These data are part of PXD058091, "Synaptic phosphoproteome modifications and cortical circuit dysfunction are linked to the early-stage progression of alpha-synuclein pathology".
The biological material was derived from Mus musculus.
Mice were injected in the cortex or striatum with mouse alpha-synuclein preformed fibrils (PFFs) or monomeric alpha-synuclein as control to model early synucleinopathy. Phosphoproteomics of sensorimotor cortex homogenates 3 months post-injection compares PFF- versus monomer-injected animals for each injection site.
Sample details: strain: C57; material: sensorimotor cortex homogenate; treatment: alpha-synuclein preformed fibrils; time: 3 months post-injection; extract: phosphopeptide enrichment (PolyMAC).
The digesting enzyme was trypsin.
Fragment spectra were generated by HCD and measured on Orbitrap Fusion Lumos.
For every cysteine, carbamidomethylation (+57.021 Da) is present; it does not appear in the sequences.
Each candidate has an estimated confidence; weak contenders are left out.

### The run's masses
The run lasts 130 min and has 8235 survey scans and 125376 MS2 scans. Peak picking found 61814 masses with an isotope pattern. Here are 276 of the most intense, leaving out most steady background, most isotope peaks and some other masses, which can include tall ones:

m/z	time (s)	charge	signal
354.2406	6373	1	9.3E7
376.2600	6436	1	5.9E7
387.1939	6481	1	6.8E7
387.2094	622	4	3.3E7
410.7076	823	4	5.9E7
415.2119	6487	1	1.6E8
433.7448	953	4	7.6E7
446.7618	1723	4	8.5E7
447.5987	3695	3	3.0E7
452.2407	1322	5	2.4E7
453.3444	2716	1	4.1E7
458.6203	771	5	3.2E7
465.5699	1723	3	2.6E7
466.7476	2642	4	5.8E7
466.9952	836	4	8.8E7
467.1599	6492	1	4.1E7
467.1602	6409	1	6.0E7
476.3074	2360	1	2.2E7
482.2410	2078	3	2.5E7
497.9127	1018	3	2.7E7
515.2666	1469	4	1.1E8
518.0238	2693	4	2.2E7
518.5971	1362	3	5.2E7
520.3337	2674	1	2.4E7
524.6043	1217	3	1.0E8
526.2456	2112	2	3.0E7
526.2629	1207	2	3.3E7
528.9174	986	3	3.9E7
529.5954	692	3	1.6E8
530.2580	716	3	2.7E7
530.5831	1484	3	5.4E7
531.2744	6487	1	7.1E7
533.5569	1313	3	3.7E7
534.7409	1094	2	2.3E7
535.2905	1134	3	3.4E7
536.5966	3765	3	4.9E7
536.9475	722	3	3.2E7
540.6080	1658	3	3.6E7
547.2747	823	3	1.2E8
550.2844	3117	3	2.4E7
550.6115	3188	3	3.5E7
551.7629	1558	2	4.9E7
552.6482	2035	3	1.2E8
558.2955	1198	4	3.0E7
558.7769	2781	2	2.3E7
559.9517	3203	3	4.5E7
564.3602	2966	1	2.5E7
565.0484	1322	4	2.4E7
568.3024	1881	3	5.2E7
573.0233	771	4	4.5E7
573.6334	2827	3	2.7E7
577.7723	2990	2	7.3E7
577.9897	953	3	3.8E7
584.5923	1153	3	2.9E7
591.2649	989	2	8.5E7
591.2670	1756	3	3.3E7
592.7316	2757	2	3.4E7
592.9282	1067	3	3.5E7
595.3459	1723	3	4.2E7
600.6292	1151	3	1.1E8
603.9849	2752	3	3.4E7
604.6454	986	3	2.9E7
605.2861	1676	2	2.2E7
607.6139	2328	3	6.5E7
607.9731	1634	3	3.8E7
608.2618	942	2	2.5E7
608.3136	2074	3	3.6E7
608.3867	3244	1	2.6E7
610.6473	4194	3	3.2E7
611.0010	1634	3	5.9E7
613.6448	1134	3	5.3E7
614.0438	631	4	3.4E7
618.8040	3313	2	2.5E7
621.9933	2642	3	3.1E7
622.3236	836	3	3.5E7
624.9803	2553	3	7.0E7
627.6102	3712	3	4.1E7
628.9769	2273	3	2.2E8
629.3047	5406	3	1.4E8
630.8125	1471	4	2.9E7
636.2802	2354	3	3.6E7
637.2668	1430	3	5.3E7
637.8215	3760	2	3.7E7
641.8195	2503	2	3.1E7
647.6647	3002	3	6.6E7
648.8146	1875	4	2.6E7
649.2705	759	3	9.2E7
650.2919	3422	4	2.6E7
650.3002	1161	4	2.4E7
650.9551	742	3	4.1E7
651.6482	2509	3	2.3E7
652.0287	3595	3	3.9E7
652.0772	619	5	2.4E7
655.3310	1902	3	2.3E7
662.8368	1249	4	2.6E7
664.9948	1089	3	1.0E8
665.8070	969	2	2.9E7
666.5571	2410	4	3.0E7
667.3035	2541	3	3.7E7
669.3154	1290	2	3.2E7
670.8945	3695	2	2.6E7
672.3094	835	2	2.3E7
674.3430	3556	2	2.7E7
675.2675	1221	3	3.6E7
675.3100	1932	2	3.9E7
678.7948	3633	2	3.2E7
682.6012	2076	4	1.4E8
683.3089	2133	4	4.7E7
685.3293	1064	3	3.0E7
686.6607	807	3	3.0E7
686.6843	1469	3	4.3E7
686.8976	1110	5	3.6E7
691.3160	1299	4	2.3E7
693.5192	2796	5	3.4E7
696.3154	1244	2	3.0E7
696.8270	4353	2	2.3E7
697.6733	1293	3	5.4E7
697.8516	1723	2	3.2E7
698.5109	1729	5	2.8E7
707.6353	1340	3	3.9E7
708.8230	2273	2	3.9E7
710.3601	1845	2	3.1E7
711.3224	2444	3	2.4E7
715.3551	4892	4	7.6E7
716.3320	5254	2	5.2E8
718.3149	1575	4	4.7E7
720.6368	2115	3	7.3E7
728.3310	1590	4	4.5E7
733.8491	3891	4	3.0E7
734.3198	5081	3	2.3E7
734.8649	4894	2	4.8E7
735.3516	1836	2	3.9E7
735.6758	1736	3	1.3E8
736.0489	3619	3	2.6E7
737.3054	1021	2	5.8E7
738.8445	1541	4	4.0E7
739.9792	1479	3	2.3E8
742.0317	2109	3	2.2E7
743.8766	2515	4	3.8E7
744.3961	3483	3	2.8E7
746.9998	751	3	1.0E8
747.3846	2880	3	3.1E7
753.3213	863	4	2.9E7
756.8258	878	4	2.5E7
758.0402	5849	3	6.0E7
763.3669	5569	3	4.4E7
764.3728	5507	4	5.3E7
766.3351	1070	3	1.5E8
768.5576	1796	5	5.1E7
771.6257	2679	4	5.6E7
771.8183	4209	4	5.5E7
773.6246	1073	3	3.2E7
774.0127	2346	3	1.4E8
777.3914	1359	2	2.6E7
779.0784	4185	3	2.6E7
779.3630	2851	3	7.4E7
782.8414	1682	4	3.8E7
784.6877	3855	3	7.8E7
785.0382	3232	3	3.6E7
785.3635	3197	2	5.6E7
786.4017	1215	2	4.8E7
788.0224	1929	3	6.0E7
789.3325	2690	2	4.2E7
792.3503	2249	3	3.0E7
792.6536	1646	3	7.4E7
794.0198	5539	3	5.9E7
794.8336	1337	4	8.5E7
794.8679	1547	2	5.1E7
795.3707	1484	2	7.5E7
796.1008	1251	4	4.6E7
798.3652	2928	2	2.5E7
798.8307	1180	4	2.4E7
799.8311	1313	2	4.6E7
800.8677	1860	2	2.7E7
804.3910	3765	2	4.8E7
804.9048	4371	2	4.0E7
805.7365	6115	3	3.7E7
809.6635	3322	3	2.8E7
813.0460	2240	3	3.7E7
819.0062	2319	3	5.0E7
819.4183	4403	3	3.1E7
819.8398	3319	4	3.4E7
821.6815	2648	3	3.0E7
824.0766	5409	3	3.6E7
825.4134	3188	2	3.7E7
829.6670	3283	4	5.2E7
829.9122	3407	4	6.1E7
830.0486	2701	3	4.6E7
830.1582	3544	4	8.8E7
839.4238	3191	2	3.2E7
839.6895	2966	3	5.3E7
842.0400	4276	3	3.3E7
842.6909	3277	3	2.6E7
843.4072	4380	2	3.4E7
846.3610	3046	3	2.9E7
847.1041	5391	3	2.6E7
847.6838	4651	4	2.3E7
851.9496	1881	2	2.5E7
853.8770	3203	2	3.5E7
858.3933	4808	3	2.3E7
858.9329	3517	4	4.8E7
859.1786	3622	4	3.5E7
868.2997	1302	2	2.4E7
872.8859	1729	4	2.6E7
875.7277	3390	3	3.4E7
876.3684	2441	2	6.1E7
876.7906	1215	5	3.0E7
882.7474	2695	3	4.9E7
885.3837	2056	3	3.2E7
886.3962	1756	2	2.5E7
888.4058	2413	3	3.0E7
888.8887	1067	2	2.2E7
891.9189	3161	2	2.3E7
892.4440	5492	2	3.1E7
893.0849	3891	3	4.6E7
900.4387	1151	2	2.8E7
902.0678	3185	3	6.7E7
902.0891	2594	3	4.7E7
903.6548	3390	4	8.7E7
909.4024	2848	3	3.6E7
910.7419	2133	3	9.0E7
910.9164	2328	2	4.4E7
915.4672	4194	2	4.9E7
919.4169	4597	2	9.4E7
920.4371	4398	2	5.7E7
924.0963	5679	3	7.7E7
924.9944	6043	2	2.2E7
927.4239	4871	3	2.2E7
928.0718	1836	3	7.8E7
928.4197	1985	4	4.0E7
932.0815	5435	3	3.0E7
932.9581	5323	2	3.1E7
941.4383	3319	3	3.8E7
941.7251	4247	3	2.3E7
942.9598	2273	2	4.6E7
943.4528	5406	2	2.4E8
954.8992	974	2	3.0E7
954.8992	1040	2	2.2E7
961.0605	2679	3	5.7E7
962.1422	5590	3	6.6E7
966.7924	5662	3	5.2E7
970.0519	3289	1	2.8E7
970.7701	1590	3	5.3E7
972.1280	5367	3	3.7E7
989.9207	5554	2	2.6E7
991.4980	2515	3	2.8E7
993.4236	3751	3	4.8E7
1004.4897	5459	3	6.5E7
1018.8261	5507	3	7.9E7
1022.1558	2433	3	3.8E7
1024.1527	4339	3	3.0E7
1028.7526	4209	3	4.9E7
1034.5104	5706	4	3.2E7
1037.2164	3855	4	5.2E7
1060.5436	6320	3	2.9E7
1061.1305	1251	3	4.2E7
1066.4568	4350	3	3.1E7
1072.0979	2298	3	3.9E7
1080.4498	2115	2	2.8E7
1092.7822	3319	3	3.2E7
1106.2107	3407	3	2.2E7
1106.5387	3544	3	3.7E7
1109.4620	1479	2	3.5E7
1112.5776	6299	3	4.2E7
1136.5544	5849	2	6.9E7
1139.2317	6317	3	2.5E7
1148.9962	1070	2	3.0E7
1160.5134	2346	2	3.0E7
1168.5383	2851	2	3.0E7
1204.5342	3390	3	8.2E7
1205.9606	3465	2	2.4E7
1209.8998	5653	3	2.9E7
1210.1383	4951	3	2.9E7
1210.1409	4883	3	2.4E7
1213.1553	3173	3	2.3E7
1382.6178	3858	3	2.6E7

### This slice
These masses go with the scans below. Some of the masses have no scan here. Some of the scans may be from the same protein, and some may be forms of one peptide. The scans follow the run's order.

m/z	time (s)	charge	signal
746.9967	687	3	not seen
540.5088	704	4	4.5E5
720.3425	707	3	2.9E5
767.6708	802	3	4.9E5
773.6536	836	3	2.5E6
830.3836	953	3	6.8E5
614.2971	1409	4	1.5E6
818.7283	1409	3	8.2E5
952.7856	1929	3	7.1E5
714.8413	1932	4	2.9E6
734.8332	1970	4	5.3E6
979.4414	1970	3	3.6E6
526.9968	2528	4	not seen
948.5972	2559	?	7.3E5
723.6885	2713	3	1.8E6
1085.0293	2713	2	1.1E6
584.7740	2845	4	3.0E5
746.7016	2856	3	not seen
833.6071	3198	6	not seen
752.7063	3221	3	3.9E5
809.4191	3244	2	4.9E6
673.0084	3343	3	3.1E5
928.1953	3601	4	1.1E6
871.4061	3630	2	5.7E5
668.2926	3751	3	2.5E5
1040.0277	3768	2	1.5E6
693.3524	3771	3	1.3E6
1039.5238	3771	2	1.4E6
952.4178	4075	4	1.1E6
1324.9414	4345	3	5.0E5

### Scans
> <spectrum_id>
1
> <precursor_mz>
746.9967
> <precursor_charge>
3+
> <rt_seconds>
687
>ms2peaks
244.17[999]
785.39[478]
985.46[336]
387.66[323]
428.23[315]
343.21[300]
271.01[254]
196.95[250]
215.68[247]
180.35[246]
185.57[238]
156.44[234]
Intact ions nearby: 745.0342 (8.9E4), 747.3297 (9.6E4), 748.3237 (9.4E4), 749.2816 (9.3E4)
Candidate: ATTDNS[Phospho]PSSKAEDGPAKEEPK
ID confidence: toss-up
Other possibilities: AT[Phospho]TDNSPSSKAEDGPAKEEPK, long shot; ATT[Phospho]DNSPSSKAEDGPAKEEPK, long shot
The fragments leave the site open.
What each peak is for the leading candidate: 244.17 -> y2 | 785.39 -> y15++ | 428.23 -> y8++

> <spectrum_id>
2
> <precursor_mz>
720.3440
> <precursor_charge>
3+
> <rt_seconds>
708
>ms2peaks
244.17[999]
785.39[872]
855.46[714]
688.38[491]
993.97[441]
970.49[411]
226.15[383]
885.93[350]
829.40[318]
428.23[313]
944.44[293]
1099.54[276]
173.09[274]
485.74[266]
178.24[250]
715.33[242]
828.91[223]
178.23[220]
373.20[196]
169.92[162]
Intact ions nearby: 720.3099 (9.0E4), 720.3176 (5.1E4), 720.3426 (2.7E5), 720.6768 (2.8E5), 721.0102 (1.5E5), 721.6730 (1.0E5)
Candidate: ATTDNSPSSKAEDGPAKEEPK
ID confidence: near certain
What each peak is: 244.17 -> y2 | 785.39 -> y15++ | 855.46 -> y8 | 993.97 -> y19++ | 970.49 -> y9 | 226.15 -> y2-H2O | 885.93 -> y17++ | 829.40 -> b17++ | 428.23 -> y8++ | 1099.54 -> y10 | 173.09 -> b2 | 485.74 -> y9++ | 828.91 -> y16++ | 373.20 -> y3

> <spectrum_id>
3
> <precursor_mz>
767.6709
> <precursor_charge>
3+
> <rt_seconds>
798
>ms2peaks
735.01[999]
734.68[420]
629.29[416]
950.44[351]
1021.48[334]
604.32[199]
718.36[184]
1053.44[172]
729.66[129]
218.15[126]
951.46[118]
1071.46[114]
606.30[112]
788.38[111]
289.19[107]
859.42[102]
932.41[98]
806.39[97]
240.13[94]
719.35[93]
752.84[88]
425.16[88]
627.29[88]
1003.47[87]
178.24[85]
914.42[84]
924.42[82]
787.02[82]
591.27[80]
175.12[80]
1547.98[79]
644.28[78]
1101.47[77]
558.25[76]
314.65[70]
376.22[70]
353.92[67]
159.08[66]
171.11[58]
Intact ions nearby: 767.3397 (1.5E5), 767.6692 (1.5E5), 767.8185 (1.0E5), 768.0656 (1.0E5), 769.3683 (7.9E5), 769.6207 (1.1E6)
Candidate: KGEGDAAPS[Phospho]EEKAGSAETESAAK picked at isotope +1
ID confidence: near certain
What each peak is: 735.01 -> p-H3PO4+++ isotope | 734.68 -> p-H3PO4+++ | 629.29 -> b7 | 950.44 -> y10 | 1021.48 -> y11 | 218.15 -> y2 | 788.38 -> y8-H2O | 289.19 -> y3 | 806.39 -> y8 | 240.13 -> internal AAP | 1003.47 -> y11-H2O | 558.25 -> b6 | 376.22 -> y4 | 159.08 -> internal SA

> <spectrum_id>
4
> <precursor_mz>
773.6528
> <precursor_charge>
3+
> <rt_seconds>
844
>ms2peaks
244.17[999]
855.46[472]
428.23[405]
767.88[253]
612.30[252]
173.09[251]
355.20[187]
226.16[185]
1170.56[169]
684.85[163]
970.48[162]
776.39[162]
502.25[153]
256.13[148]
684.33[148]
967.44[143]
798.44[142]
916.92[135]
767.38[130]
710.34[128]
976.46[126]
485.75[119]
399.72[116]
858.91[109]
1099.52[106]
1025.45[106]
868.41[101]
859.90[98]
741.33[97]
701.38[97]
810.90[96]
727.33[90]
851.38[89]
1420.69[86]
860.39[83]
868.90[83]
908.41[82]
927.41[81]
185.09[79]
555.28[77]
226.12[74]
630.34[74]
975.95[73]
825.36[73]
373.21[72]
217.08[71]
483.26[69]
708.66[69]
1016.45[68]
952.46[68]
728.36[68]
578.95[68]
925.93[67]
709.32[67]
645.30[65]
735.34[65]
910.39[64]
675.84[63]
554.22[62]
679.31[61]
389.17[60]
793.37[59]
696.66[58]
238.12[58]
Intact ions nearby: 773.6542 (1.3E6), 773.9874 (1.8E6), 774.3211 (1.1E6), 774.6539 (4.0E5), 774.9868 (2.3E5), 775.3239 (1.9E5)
Against scan 2, the neutral mass is about 159.93 Da heavier. The peaks in common include that scan's b2, y2, y3, y8, y8++, y9, y9++ and y10.
Candidate: ATTDNS[Phospho]PS[Phospho]SKAEDGPAKEEPK
ID confidence: toss-up
Other possibilities: ATTDNS[Phospho]PSS[Phospho]KAEDGPAKEEPK, toss-up
The fragments leave the site open.
What each peak is for the leading candidate: 244.17 -> y2 | 855.46 -> y8 | 428.23 -> y8++ | 173.09 -> b2 | 355.20 -> y3-H2O | 226.16 -> y2-H2O | 1170.56 -> y11 | 970.48 -> y9 | 776.39 -> y15-H3PO4++ | 502.25 -> y4 | 256.13 -> b3-H2O | 798.44 -> y7 | 916.92 -> y17-H3PO4++ | 485.75 -> y9++ | 399.72 -> y7++ | 1099.52 -> y10 | 701.38 -> y6 | 555.28 -> internal PAKEE | 226.12 -> internal GPA | 630.34 -> y5 | 373.21 -> y3 | 217.08 -> internal TD | 389.17 -> b4

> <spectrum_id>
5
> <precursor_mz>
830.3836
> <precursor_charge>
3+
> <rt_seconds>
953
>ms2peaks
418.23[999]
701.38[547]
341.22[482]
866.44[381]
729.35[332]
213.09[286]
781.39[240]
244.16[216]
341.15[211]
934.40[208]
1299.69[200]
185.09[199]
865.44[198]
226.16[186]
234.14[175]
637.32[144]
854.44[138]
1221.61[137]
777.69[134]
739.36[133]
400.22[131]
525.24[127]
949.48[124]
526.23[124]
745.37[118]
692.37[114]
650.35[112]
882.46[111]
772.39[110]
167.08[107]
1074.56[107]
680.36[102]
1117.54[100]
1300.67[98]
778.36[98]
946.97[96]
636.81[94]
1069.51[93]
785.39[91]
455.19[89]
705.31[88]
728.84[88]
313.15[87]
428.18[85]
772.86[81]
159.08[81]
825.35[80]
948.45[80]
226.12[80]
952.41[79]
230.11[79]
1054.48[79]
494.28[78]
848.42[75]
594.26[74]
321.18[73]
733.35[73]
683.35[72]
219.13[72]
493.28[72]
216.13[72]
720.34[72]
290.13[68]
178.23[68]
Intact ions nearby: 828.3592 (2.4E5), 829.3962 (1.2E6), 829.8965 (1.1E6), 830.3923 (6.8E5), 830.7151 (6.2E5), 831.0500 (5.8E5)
Candidate: ASPDQNASTHT[Phospho]PQSSAKPSVPSSK
ID confidence: toss-up
Other possibilities: ASPDQNAS[Phospho]THTPQSSAKPSVPSSK, long shot; ASPDQNAST[Phospho]HTPQSSAKPSVPSSK, long shot
The fragments leave the site open.
What each peak is for the leading candidate: 418.23 -> y4 | 701.38 -> y7 | 341.15 -> internal PDQ | 934.40 -> b18-H2O++ | 1299.69 -> y13 | 234.14 -> y2 | 854.44 -> y17-H3PO4++ | 777.69 -> y22+++ | 400.22 -> y4-H2O | 650.35 -> y13++ | 1074.56 -> y11 | 946.97 -> y19-H3PO4++ | 455.19 -> internal PDQN | 313.15 -> internal PQS | 428.18 -> internal SPDQ | 159.08 -> b2 | 494.28 -> y10++ | 321.18 -> y3 | 216.13 -> y2-H2O

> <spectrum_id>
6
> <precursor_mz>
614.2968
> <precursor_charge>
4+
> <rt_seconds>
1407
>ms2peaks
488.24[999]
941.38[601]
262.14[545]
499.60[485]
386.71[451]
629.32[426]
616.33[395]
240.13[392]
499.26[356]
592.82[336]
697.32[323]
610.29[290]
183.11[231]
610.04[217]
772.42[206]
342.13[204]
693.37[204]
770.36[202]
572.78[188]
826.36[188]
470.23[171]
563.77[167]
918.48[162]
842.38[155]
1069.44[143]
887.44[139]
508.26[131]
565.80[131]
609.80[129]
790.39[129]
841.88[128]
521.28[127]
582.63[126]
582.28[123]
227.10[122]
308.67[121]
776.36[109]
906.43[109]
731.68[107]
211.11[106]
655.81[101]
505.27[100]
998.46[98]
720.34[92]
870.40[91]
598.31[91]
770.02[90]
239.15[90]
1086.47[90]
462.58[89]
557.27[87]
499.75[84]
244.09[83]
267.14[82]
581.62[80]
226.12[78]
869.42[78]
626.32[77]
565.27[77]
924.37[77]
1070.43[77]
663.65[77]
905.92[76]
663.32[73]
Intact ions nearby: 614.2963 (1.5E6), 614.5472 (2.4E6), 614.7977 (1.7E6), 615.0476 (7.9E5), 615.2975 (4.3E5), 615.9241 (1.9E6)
Candidate: [Gln->pyro-Glu]-QVEKNDEDQKIEQDGVKPEDK
ID confidence: near certain
What each peak is: 488.24 -> y4 | 941.38 -> b8 | 262.14 -> y2 | 386.71 -> y7++ | 629.32 -> y11++ | 616.33 -> y5 | 697.32 -> b6 | 610.29 -> p-NH3++++ isotope | 183.11 -> a2 | 610.04 -> p-NH3++++ | 772.42 -> y7 | 342.13 -> internal PED | 693.37 -> y12++ | 572.78 -> y10++ | 826.36 -> b7 | 470.23 -> y4-H2O | 563.77 -> y10-H2O++ | 842.38 -> b14++ isotope | 1069.44 -> b9 | 887.44 -> y8 | 508.26 -> y9++ | 609.80 -> p-H2O++++ | 841.88 -> b14++ | 582.28 -> b5 | 227.10 -> internal PE | 308.67 -> y5++ | 731.68 -> b19+++ | 211.11 -> b2 | 655.81 -> b11++ | 505.27 -> y13+++ | 720.34 -> b12++ | 870.40 -> b15++ | 598.31 -> y5-H2O | 770.02 -> b20+++ | 462.58 -> y12+++ | 499.75 -> y9-NH3++ | 244.09 -> internal DQ | 924.37 -> b8-NH3

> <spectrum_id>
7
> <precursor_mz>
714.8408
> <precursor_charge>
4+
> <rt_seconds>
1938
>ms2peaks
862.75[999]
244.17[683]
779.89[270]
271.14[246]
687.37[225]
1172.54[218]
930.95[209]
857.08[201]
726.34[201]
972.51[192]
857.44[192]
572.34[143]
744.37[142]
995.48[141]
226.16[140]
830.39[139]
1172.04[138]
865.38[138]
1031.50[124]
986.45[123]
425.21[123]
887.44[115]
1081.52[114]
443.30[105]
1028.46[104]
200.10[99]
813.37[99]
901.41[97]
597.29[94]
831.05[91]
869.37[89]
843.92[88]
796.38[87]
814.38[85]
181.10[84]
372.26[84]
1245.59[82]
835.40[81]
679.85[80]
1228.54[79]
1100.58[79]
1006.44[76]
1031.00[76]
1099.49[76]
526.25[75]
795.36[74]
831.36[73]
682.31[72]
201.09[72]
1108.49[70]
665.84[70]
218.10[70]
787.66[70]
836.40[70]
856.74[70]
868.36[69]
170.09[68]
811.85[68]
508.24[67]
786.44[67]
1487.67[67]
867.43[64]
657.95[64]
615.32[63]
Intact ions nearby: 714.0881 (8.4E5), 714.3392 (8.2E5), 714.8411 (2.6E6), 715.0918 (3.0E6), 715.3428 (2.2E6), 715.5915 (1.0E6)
Candidate: AAQPPTETAESSQAEEEKDAVDEAKPK
ID confidence: near certain
What each peak is: 862.75 -> y24+++ | 244.17 -> y2 | 779.89 -> y14++ | 271.14 -> b3 | 687.37 -> y6 | 930.95 -> y17++ | 972.51 -> y9 | 572.34 -> y5 | 744.37 -> y13++ | 995.48 -> y18++ | 226.16 -> y2-H2O | 830.39 -> y23+++ | 1031.50 -> y19++ isotope | 425.21 -> internal PPTE | 887.44 -> y16++ | 1081.52 -> y20++ | 443.30 -> y4 | 200.10 -> internal AQ | 597.29 -> internal PPTETA | 843.92 -> y15++ | 796.38 -> b8 | 372.26 -> y3 | 835.40 -> y15-NH3++ | 679.85 -> y12++ | 1100.58 -> y10 | 1031.00 -> y19++ | 526.25 -> internal PPTET | 201.09 -> internal AE | 786.44 -> y7 | 867.43 -> b9 | 615.32 -> y11++

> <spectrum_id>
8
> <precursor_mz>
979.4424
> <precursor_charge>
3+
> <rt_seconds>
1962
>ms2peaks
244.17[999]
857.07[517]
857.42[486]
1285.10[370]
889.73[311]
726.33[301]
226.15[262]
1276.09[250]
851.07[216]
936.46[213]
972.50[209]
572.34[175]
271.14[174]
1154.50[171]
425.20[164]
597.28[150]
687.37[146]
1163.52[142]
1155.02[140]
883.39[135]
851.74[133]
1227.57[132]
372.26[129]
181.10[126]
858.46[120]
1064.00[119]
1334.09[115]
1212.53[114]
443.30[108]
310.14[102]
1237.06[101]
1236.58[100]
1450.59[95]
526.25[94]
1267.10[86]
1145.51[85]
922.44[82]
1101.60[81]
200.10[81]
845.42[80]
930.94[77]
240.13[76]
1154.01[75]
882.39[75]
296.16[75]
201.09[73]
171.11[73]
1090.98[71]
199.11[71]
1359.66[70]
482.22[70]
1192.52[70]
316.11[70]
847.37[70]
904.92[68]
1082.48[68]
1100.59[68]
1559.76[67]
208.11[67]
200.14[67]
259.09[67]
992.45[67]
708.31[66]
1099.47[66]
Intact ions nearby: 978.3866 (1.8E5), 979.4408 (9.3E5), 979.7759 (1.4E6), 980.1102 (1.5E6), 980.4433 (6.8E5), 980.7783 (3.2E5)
Candidate: AAQPPT[Phospho]ETAESSQAEEEKDAVDEAKPK
ID confidence: long shot
Other possibilities: AAQPPTET[Phospho]AESSQAEEEKDAVDEAKPK, long shot; AAQPPTETAESS[Phospho]QAEEEKDAVDEAKPK, long shot; AAQPPTETAES[Phospho]SQAEEEKDAVDEAKPK, long shot
The fragments leave the site open.
What each peak is for the leading candidate: 244.17 -> y2 | 226.15 -> y2-H2O | 972.50 -> y9 | 572.34 -> y5 | 271.14 -> b3 | 687.37 -> y6 | 372.26 -> y3 | 443.30 -> y4 | 922.44 -> y17-NH3++ | 1101.60 -> y10 isotope | 930.94 -> y17++ | 316.11 -> internal DEA | 1100.59 -> y10

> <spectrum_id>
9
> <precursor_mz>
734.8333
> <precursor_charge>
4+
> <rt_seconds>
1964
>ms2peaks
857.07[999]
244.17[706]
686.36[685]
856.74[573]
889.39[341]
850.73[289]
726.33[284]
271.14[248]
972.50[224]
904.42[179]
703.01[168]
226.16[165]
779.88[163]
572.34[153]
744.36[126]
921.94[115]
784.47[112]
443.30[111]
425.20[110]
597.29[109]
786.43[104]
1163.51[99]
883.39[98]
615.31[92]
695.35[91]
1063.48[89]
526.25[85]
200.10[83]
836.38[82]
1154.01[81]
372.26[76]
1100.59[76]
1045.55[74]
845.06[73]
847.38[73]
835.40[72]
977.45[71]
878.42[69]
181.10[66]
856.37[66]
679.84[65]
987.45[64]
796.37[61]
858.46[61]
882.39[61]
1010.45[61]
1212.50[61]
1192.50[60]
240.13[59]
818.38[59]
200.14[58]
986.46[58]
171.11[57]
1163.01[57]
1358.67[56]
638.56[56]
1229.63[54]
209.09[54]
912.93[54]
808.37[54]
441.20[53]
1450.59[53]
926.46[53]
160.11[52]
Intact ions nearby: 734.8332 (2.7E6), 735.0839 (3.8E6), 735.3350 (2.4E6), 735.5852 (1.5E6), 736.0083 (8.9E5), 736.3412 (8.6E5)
Relative to scan 7, the neutral mass is about 79.97 Da heavier. The peaks in common include scan 7's y5, y7, y9, y10, y11++, y12++, y13++ and y14++. Moved by the same mass, divided by the ion's charge: that scan's y24+++ to 889.39.
Candidate: AAQPPTETAESS[Phospho]QAEEEKDAVDEAKPK
ID confidence: likely
Other possibilities: AAQPPTETAES[Phospho]SQAEEEKDAVDEAKPK, long shot
The fragments leave the site open.
What each peak is for the leading candidate: 244.17 -> y2 | 889.39 -> y24+++ | 271.14 -> b3 | 972.50 -> y9 | 226.16 -> y2-H2O | 779.88 -> y14++ | 572.34 -> y5 | 744.36 -> y13++ | 921.94 -> y17-H3PO4++ | 443.30 -> y4 | 425.20 -> internal PPTE | 597.29 -> internal PPTETA | 786.43 -> y7 | 615.31 -> y11++ | 526.25 -> internal PPTET | 372.26 -> y3 | 1100.59 -> y10 | 835.40 -> y15-NH3++ | 878.42 -> y16-H3PO4++ | 679.84 -> y12++ | 796.37 -> b8 | 986.46 -> y18-H3PO4++ | 1358.67 -> y12 | 1229.63 -> y11

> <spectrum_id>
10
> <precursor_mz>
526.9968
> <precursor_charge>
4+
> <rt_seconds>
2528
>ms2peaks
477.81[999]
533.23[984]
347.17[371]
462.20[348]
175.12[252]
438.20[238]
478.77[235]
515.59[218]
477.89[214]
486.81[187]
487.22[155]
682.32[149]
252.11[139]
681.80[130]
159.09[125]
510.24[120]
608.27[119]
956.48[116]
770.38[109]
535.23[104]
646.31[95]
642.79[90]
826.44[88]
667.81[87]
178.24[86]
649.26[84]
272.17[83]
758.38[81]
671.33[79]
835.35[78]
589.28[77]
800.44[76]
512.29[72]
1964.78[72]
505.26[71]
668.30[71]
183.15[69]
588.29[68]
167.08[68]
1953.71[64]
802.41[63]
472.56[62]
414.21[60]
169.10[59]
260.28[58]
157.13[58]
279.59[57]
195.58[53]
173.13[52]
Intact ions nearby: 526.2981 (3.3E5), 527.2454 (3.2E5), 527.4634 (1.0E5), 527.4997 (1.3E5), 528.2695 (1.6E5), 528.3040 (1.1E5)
Candidate: HNGPENWHKDFPIAN[Deamidated]GDR
ID confidence: near certain
What each peak is: 533.23 -> y5 | 347.17 -> y3 | 462.20 -> y4 | 175.12 -> y1 | 487.22 -> b12+++ | 252.11 -> b2 | 681.80 -> b11++ | 159.09 -> imm. W | 608.27 -> b10++ | 535.23 -> b5 | 646.31 -> y6 | 835.35 -> b7

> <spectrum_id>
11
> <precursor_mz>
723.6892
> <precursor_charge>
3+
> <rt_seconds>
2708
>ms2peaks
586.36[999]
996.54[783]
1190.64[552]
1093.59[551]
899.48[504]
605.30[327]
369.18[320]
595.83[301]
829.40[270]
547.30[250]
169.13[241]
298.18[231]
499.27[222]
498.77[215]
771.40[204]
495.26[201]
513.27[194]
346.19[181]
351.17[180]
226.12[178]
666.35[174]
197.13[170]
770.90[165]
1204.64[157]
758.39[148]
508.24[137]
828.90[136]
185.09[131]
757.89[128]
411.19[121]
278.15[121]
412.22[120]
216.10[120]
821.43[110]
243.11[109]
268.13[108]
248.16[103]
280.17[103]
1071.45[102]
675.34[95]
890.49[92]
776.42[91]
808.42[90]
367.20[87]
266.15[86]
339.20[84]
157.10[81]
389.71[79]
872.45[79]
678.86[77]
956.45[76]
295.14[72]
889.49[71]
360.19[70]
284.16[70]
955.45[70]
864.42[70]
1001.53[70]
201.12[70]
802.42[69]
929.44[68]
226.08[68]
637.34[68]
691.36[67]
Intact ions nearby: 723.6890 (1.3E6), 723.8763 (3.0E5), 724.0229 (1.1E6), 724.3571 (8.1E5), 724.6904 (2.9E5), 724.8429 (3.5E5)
Candidate: GASPVTPSTT[Phospho]PPPPTDPQLTK
ID confidence: very likely
Other possibilities: GASPVTPS[Phospho]TTPPPPTDPQLTK, long shot
The fragments leave the site open.
What each peak is for the leading candidate: 586.36 -> y5 | 996.54 -> y9 | 1190.64 -> y11 | 1093.59 -> y10 | 899.48 -> y8 | 605.30 -> internal PPPPTD | 595.83 -> y11++ | 829.40 -> y15++ isotope | 547.30 -> y10++ | 169.13 -> internal PV-CO | 298.18 -> internal PVT | 499.27 -> y9++ isotope | 498.77 -> y9++ | 495.26 -> b6-H2O | 513.27 -> b6 | 226.12 -> internal PQ | 197.13 -> internal PV | 508.24 -> internal PPPTD | 828.90 -> y15++ | 185.09 -> internal SP | 411.19 -> internal PPTD | 412.22 -> b5 | 216.10 -> b3 | 248.16 -> y2 | 280.17 -> internal PVT-H2O | 266.15 -> internal SPV-H2O | 339.20 -> internal PQL | 157.10 -> internal SP-CO | 295.14 -> b4-H2O | 284.16 -> internal SPV | 201.12 -> internal VT | 802.42 -> y7 | 637.34 -> y12-H3PO4++

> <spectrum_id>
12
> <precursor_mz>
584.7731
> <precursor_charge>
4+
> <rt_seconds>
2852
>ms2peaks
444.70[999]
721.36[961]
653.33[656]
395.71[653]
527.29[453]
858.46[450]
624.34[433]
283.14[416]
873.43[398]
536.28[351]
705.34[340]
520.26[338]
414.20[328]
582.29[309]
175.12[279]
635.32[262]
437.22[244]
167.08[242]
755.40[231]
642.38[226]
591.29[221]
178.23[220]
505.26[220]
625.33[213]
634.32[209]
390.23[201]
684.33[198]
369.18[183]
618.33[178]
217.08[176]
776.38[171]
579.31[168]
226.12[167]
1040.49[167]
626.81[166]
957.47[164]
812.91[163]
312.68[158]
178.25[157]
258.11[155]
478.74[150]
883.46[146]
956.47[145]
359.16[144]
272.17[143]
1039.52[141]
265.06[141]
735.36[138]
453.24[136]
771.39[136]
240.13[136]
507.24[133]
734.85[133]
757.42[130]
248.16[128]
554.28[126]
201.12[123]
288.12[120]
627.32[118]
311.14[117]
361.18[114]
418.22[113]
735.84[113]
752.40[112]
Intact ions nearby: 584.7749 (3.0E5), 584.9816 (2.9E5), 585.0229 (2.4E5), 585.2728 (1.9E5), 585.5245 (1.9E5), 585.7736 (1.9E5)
Candidate: QADVPAAVTDAAATT[Phospho]PAAEDAATK
ID confidence: very likely
Other possibilities: QADVPAAVTDAAAT[Phospho]TPAAEDAATK, long shot
The fragments leave the site open.
What each peak is for the leading candidate: 653.33 -> b7 | 873.43 -> y9 | 705.34 -> y7 | 414.20 -> b4 | 582.29 -> b6 | 635.32 -> b7-H2O | 437.22 -> y9++ | 505.26 -> y5 | 625.33 -> a7 | 390.23 -> y4 | 369.18 -> internal PAAE | 776.38 -> y8 | 957.47 -> y10-H3PO4 isotope | 258.11 -> internal DAA | 478.74 -> y10-H3PO4++ | 956.47 -> y10-H3PO4 | 359.16 -> internal TDAA | 1039.52 -> b11 | 240.13 -> internal PAA | 248.16 -> y2 | 288.12 -> internal TDA | 752.40 -> b8

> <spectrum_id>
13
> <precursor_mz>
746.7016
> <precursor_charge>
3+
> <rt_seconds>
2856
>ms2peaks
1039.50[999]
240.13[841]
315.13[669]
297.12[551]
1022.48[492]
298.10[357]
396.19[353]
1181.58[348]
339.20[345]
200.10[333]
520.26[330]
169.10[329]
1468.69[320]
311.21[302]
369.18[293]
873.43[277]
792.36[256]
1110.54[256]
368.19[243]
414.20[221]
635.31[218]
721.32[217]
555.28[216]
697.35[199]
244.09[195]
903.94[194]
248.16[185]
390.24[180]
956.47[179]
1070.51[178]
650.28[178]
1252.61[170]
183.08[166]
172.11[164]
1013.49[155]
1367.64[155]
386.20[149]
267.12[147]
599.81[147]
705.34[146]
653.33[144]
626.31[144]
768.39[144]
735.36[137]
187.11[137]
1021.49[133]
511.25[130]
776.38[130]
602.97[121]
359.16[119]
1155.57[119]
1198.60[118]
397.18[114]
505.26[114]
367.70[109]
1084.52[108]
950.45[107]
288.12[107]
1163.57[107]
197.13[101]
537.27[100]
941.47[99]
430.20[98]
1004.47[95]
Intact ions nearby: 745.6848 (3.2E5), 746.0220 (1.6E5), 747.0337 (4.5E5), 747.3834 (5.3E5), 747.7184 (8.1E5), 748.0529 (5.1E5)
Against scan 12, the neutral mass is about 97.98 Da lighter. Recurring here: that scan's b7, b11, y2, y4, y5, y7, y8 and y9.
Candidate: QADVPAAVTDAAATT[Dehydrated]PAAEDAATK
ID confidence: likely
Other possibilities: QADVPAAVTDAAAT[Dehydrated]TPAAEDAATK, long shot
The fragments leave the site open.
What each peak is for the leading candidate: 1039.50 -> b11 | 240.13 -> internal PAA | 315.13 -> b3 | 297.12 -> b3-H2O | 1022.48 -> b11-NH3 | 298.10 -> b3-NH3 | 396.19 -> b4-H2O | 1181.58 -> b13 | 339.20 -> internal VPAA | 200.10 -> b2 | 520.26 -> y11-H2O++ | 169.10 -> internal PA | 1468.69 -> y16-H2O | 369.18 -> internal PAAE | 873.43 -> y9 | 1110.54 -> b12 | 414.20 -> b4 | 635.31 -> b7-H2O | 555.28 -> internal PAAVTD | 903.94 -> y20-H2O++ | 248.16 -> y2 | 390.24 -> y4 | 956.47 -> y10 | 1252.61 -> y14-H2O | 183.08 -> b2-NH3 | 172.11 -> a2 | 1367.64 -> y15-H2O | 386.20 -> a4 | 705.34 -> y7 | 653.33 -> b7 | 187.11 -> y4-NH3++ | 1021.49 -> b11-H2O | 511.25 -> b5 | 776.38 -> y8 | 359.16 -> internal TDAA | 397.18 -> b4-NH3 | 505.26 -> y5 | 950.45 -> b10-H2O | 288.12 -> internal TDA | 1163.57 -> b13-H2O | 197.13 -> internal VP

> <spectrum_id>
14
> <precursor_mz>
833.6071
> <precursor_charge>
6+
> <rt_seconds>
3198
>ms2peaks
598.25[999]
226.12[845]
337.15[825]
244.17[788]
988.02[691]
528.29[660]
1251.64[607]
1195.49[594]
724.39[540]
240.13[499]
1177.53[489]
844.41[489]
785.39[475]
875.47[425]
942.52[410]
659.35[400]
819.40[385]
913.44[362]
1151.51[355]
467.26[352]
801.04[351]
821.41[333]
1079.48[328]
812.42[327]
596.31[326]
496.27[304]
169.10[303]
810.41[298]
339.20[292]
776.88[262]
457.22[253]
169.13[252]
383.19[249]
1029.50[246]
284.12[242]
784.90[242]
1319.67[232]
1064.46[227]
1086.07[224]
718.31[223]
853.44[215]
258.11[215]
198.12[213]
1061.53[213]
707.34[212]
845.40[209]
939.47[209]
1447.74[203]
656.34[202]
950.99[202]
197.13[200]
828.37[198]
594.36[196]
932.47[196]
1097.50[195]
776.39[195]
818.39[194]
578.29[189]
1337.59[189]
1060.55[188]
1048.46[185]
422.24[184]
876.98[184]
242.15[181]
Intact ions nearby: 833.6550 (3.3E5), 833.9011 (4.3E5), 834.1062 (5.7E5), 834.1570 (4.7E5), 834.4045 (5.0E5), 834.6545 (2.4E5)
Candidate: unidentified

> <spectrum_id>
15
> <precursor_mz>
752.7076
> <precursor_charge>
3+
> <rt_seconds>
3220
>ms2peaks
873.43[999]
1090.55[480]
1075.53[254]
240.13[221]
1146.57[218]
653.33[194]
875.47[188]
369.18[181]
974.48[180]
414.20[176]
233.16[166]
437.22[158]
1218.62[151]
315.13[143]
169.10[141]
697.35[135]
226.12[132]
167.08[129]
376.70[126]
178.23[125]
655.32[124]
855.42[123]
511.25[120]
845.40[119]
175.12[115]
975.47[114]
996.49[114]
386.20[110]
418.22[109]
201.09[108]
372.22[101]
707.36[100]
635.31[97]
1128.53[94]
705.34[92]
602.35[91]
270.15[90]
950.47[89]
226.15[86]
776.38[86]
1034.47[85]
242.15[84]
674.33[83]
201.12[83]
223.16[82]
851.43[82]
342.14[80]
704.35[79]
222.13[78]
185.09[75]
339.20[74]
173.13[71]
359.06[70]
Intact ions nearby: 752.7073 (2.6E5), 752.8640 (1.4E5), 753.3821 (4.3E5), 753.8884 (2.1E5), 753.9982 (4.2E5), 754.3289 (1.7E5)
Relative to scan 12, the neutral mass is about 79.96 Da lighter. The peaks in common include that scan's b4, b7, y7, y8, y9 and y9++.
Candidate: QADVPAAVTDAAATTPAAEDAATK
ID confidence: very likely
What each peak is: 873.43 -> y9 | 1075.53 -> y11 | 240.13 -> internal PAA | 1146.57 -> y12 | 653.33 -> b7 | 369.18 -> internal PAAE | 974.48 -> y10 | 414.20 -> b4 | 437.22 -> y9++ | 315.13 -> b3 | 169.10 -> internal PA | 855.42 -> y9-H2O | 511.25 -> b5 | 386.20 -> a4 | 201.09 -> internal AE | 372.22 -> y4-H2O | 635.31 -> b7-H2O | 705.34 -> y7 | 270.15 -> internal TPA | 950.47 -> b10-H2O | 776.38 -> y8 | 242.15 -> internal AAV | 201.12 -> internal VT | 339.20 -> internal VPAA | 173.13 -> internal VT-CO

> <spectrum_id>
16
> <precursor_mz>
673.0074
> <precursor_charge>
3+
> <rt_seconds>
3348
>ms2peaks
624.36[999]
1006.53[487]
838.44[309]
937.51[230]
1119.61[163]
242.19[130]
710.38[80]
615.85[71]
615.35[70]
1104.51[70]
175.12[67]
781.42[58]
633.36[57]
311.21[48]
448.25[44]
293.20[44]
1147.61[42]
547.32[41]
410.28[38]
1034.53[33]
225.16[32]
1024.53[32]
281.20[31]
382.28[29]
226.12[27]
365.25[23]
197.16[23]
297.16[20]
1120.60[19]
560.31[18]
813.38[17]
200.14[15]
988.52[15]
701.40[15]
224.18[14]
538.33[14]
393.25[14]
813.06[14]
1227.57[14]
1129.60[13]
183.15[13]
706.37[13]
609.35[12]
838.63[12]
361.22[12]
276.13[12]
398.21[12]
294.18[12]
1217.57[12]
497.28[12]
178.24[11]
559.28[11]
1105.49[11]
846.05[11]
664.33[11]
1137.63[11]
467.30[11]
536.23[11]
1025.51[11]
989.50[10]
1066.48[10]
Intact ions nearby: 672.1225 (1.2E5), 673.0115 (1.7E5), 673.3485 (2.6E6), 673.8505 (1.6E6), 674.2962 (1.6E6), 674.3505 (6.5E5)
Candidate: SM[Oxidation]VVSPLYILVEGLS[Phospho]ASR
ID confidence: long shot
Other possibilities: SM[Oxidation]VVSPLYILVEGLSAS[Phospho]R, long shot; PQALCTQPEPHGSPVSRR, long shot
What each peak is for the leading candidate: 1006.53 -> b9 | 1119.61 -> b10 | 175.12 -> y1 | 988.52 -> b9-H2O

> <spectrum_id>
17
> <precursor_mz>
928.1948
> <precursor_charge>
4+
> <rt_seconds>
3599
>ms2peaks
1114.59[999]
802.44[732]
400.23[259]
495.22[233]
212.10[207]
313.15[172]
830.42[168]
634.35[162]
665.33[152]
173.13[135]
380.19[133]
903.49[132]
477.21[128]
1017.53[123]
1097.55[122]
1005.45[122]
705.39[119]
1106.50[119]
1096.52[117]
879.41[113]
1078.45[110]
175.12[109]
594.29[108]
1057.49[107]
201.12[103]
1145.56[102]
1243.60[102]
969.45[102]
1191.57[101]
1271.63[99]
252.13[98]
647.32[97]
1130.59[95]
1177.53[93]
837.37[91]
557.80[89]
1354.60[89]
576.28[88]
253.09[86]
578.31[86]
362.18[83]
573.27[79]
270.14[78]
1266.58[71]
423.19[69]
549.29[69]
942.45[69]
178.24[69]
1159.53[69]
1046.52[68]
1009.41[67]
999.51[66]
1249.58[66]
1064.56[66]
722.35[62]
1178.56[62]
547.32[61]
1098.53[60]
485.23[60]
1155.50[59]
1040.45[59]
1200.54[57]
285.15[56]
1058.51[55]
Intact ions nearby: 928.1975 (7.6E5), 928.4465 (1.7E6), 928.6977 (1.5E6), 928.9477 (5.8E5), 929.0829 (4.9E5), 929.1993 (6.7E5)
Candidate: EIHDVAGDGDSLGS[Phospho]PGPTRSPSLGNVPNTPASTISAR
ID confidence: long shot
Other possibilities: EIHDVAGDGDSLGSPGPTRS[Phospho]PSLGNVPNTPASTISAR, long shot; EIHDVAGDGDSLGSPGPTRSPS[Phospho]LGNVPNTPASTISAR, long shot; EIHDVAGDGDS[Phospho]LGSPGPTRSPSLGNVPNTPASTISAR, long shot
The fragments leave the site open.
What each peak is for the leading candidate: 1114.59 -> y11 | 802.44 -> y8 | 495.22 -> b4 | 212.10 -> internal PN | 313.15 -> internal PNT | 634.35 -> y6 | 665.33 -> b6 | 173.13 -> internal SL-CO | 380.19 -> b3 | 903.49 -> y9 | 477.21 -> b4-H2O | 1017.53 -> y10 | 1097.55 -> y11-NH3 | 705.39 -> y7 | 1078.45 -> b11-H2O | 175.12 -> y1 | 594.29 -> b5 | 201.12 -> internal SL | 252.13 -> internal PGP | 647.32 -> b6-H2O | 1130.59 -> y23-NH3++ | 837.37 -> b8 | 557.80 -> y11++ | 576.28 -> b5-H2O | 253.09 -> internal HD | 362.18 -> b3-H2O | 270.14 -> internal TPA | 549.29 -> y11-NH3++ | 1009.41 -> b10 | 722.35 -> b7 | 547.32 -> y5 | 285.15 -> internal LGN

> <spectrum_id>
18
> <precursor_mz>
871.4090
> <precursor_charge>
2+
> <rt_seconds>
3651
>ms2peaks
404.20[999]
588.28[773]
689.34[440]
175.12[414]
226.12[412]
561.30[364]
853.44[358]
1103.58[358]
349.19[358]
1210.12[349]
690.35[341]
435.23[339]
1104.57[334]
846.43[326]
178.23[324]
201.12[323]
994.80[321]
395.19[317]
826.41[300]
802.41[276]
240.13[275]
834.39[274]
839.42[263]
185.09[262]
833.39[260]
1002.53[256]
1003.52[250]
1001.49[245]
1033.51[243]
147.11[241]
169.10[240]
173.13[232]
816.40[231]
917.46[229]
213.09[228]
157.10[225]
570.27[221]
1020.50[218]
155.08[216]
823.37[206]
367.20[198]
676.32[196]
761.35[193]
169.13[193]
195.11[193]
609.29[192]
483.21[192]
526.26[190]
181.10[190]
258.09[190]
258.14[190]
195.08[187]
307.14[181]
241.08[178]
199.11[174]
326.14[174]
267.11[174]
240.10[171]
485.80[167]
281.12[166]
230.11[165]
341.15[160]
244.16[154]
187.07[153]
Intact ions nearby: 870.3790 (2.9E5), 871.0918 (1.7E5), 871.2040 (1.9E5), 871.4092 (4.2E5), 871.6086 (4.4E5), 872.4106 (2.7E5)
Candidate: QTS[Phospho]LETSILTPSPCK
ID confidence: near certain
What each peak is: 404.20 -> y3 | 588.28 -> y5 | 689.34 -> y6 | 1103.58 -> y10 | 802.41 -> y7 | 1002.53 -> y9 | 147.11 -> y1 | 213.09 -> b2-NH3 | 570.27 -> y5-H2O | 307.14 -> y2 | 230.11 -> b2

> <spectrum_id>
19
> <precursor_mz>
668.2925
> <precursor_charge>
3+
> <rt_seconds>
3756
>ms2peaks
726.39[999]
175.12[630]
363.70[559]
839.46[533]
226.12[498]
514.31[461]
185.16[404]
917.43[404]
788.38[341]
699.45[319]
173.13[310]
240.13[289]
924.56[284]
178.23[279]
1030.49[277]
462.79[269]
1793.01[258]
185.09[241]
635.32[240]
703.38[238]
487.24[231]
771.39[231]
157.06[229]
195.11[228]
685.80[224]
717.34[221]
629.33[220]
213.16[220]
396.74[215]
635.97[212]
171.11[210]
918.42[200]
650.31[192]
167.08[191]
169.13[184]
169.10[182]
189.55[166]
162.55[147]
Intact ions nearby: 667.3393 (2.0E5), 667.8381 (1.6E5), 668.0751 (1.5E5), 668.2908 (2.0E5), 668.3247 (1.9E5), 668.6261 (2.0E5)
Candidate: S[Phospho]DSCSDFTAILPDKPNR
ID confidence: long shot
Other possibilities: SDS[Phospho]CSDFTAILPDKPNR, long shot; SDSCS[Phospho]DFTAILPDKPNR, long shot; SDSCSDFT[Phospho]AILPDKPNR, long shot
The fragments leave the site open.
What each peak is for the leading candidate: 726.39 -> y6 | 175.12 -> y1 | 363.70 -> y6++ | 839.46 -> y7 | 514.31 -> y4 | 629.33 -> y5 | 918.42 -> y16++

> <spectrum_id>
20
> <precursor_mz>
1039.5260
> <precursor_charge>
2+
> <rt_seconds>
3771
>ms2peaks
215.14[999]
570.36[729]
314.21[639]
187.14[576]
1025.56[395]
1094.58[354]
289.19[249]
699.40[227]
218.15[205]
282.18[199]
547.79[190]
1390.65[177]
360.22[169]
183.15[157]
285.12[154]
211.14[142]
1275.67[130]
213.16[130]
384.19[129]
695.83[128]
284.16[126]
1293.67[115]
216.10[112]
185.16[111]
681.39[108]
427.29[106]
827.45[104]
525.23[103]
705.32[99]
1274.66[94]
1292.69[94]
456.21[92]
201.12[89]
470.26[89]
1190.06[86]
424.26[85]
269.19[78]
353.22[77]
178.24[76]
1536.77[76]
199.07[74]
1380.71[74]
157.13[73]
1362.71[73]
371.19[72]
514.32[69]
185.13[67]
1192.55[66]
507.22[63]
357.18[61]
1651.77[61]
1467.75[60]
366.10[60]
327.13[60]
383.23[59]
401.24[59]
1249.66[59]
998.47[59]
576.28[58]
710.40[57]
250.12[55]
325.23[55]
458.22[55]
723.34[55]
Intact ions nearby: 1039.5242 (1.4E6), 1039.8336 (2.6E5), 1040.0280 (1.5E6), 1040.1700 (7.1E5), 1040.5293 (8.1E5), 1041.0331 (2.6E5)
Candidate: TLVLSSSPTS[Phospho]PTQEPLAAAK
ID confidence: near certain
What each peak is: 215.14 -> b2 | 570.36 -> y6 | 314.21 -> b3 | 187.14 -> a2 | 1025.56 -> y10 | 1094.58 -> y11-H3PO4 | 289.19 -> y3 | 699.40 -> y7 | 218.15 -> y2 | 282.18 -> internal PLA | 547.79 -> y11-H3PO4++ | 1390.65 -> y13 | 360.22 -> y4 | 183.15 -> internal PL-CO | 211.14 -> internal PL | 213.16 -> internal LV | 695.83 -> y13++ | 185.16 -> internal LV-CO | 681.39 -> y7-H2O | 427.29 -> b4 | 827.45 -> y8 | 1292.69 -> y13-H3PO4 | 456.21 -> internal PTQE | 201.12 -> y2-NH3 | 424.26 -> internal PLAAA | 353.22 -> internal PLAA | 157.13 -> internal LA-CO | 514.32 -> b5 | 185.13 -> internal LA | 1192.55 -> y11 | 1651.77 -> y16 | 366.10 -> internal PTS[Phospho]

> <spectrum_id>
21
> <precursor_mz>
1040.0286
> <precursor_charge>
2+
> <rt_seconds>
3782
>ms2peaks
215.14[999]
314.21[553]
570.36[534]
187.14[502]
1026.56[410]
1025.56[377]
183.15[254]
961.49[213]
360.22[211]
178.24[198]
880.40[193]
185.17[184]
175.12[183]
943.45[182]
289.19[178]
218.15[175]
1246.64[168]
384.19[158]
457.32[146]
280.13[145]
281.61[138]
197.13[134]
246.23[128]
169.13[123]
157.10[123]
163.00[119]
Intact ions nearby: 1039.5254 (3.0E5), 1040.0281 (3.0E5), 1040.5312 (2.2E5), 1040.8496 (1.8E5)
Candidate: TLVLSSS[Phospho]PTSPTQEPLAAAK picked at isotope +1
ID confidence: toss-up
Other possibilities: TLVLSSSPTS[Phospho]PTQEPLAAAK picked at isotope +1, long shot; TLVLSS[Phospho]SPTSPTQEPLAAAK picked at isotope +1, long shot
The fragments leave the site open.
What each peak is for the leading candidate: 215.14 -> b2 | 314.21 -> b3 | 570.36 -> y6 | 187.14 -> a2 | 1026.56 -> y10 isotope | 1025.56 -> y10 | 360.22 -> y4 | 289.19 -> y3 | 218.15 -> y2 | 197.13 -> b2-H2O

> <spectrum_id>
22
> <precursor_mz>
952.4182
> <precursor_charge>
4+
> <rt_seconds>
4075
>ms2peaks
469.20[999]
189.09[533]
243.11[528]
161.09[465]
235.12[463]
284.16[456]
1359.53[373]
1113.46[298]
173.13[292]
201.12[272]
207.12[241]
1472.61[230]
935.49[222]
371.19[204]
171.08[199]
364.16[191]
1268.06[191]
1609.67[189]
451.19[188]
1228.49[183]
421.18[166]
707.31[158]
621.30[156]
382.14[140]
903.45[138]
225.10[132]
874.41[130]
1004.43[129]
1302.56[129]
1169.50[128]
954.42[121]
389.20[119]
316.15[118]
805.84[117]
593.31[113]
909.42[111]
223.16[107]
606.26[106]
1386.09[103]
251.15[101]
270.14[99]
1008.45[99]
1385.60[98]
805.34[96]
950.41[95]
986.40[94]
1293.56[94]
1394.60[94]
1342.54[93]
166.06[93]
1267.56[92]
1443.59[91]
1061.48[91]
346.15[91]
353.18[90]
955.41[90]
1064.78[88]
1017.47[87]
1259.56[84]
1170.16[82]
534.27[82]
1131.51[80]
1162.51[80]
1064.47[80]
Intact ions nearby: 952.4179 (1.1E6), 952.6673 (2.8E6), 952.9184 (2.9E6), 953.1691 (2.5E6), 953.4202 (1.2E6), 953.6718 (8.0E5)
Candidate: TSLSLDAPHPSS[Phospho]PNSDNVGQLHIMDYNETHPEHS
ID confidence: likely
Other possibilities: TSLSLDAPHPS[Phospho]SPNSDNVGQLHIMDYNETHPEHS, long shot
The fragments leave the site open.
What each peak is for the leading candidate: 469.20 -> y4 | 189.09 -> b2 | 243.11 -> y2 | 161.09 -> a2 | 235.12 -> internal PH | 284.16 -> b3-H2O | 1359.53 -> y11 | 1113.46 -> y9 | 173.13 -> internal SL-CO | 201.12 -> internal SL | 207.12 -> internal PH-CO | 1472.61 -> y12 | 371.19 -> b4-H2O | 171.08 -> b2-H2O | 364.16 -> internal HPE | 1268.06 -> y22++ isotope | 1609.67 -> y13 | 451.19 -> y4-H2O | 1228.49 -> y10 | 421.18 -> internal DAPH | 707.31 -> y6 | 225.10 -> y2-H2O | 954.42 -> y16++ | 389.20 -> b4 | 316.15 -> internal SLD | 805.84 -> y13++ isotope | 223.16 -> internal LH-CO | 606.26 -> y5 | 251.15 -> internal LH | 805.34 -> y13++ | 1342.54 -> y23-NH3++ | 1267.56 -> y22++ | 346.15 -> internal HPE-H2O

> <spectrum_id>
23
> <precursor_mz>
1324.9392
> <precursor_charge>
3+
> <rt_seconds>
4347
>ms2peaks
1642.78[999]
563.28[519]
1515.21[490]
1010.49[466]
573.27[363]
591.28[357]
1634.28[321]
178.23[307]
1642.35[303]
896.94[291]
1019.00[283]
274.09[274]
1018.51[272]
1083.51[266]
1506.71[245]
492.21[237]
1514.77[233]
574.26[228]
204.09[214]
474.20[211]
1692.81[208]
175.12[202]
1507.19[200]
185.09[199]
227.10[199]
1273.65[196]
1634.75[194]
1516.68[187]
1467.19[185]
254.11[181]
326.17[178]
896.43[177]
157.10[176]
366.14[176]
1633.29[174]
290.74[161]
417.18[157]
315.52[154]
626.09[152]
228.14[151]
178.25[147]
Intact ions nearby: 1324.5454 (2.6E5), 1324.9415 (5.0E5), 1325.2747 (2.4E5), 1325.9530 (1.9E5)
Candidate: SPSYGVPSAPPT[Phospho]LEGSAEEPFPGGGEGPRPGPSSEQLN[Deamidated]R
ID confidence: toss-up
Other possibilities: SPSYGVPSAPPT[Phospho]LEGSAEEPFPGGGEGPRPGPSSEQ[Deamidated]LNR, long shot
What each peak is for the leading candidate: 1642.78 -> y33-H3PO4++ | 563.28 -> a6 | 1515.21 -> y30-H3PO4++ | 1010.49 -> y20-NH3++ | 573.27 -> b6-H2O | 591.28 -> b6 | 896.94 -> y18++ | 1019.00 -> y20++ | 1083.51 -> y21++ | 1506.71 -> y14-H2O | 492.21 -> b5 | 474.20 -> b5-H2O | 175.12 -> y1 | 1507.19 -> y29-NH3++ | 185.09 -> b2 | 227.10 -> internal EP | 1634.75 -> y32-NH3++ | 254.11 -> b3-H2O | 157.10 -> a2 | 417.18 -> b4-H2O

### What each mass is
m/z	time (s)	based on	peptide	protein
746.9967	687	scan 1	ATTDNS[Phospho]PSSKAEDGPAKEEPK (only a guess)	Gap43, if the peptide is right
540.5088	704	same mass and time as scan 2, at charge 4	ATTDNSPSSKAEDGPAKEEPK	Gap43
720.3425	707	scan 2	ATTDNSPSSKAEDGPAKEEPK	Gap43
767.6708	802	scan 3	KGEGDAAPS[Phospho]EEKAGSAETESAAK picked at isotope +1	Gap43
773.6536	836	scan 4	ATTDNS[Phospho]PS[Phospho]SKAEDGPAKEEPK (site uncertain)	Gap43
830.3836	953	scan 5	ASPDQNASTHT[Phospho]PQSSAKPSVPSSK (site uncertain)	Clint1
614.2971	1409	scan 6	[Gln->pyro-Glu]-QVEKNDEDQKIEQDGVKPEDK	Gap43
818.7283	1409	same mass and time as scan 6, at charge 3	[Gln->pyro-Glu]-QVEKNDEDQKIEQDGVKPEDK	Gap43
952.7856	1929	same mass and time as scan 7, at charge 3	AAQPPTETAESSQAEEEKDAVDEAKPK	Gap43
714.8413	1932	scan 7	AAQPPTETAESSQAEEEKDAVDEAKPK	Gap43
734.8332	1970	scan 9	AAQPPTETAESS[Phospho]QAEEEKDAVDEAKPK (site uncertain)	Gap43
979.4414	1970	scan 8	AAQPPT[Phospho]ETAESSQAEEEKDAVDEAKPK (site uncertain)	Gap43
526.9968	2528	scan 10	HNGPENWHKDFPIAN[Deamidated]GDR	Ca2
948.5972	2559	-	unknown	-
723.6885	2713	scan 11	GASPVTPSTT[Phospho]PPPPTDPQLTK (site uncertain)	Cep170b
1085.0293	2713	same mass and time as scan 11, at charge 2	GASPVTPSTT[Phospho]PPPPTDPQLTK (site uncertain)	Cep170b
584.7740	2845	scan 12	QADVPAAVTDAAATT[Phospho]PAAEDAATK (site uncertain)	Gap43
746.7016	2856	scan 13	QADVPAAVTDAAATT[Dehydrated]PAAEDAATK (site uncertain)	Gap43
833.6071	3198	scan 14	unknown	-
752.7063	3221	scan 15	QADVPAAVTDAAATTPAAEDAATK	Gap43
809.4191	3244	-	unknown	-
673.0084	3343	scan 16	SM[Oxidation]VVSPLYILVEGLS[Phospho]ASR (only a guess)	Nlrp5, if the peptide is right
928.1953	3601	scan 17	EIHDVAGDGDSLGS[Phospho]PGPTRSPSLGNVPNTPASTISAR (site uncertain)	Cep170b
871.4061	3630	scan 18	QTS[Phospho]LETSILTPSPCK	Tsc1
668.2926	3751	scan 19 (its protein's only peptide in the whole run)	S[Phospho]DSCSDFTAILPDKPNR (site uncertain)	Rgs8 (rests on one peptide)
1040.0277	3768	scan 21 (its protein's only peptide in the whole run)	TLVLSSS[Phospho]PTSPTQEPLAAAK picked at isotope +1 (only a guess)	Rab3ip, if the peptide is right (rests on one peptide)
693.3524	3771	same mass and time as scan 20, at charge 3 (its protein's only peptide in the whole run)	TLVLSSSPTS[Phospho]PTQEPLAAAK	Rab3ip (rests on one peptide)
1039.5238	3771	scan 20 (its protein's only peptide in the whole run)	TLVLSSSPTS[Phospho]PTQEPLAAAK	Rab3ip (rests on one peptide)
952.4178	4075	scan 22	TSLSLDAPHPSS[Phospho]PNSDNVGQLHIMDYNETHPEHS (site uncertain)	Tsc1
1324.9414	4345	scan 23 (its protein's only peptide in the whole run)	SPSYGVPSAPPT[Phospho]LEGSAEEPFPGGGEGPRPGPSSEQLN[Deamidated]R (uncertain)	Slc25a46, if the peptide is right (rests on one peptide)

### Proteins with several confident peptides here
- Scans 2, 3, 4, 6, 7, 8, 9, 12, 13 and 15: 5 peptides of Neuromodulin (Gap43, P06837). These scans cover residues 10-30 and 114-208 of its 227 residues. Scan 1 may belong here too.
- Scans 11 and 17: 2 peptides of Centrosomal protein of 170 kDa protein B (Cep170b, Q80U49). These scans cover residues 532-552 and 1328-1364 of its 1574 residues.
- Scans 18 and 22: 2 peptides of Hamartin (Tsc1, Q9EP53). These scans cover residues 570-584 and 1128-1161 of its 1161 residues.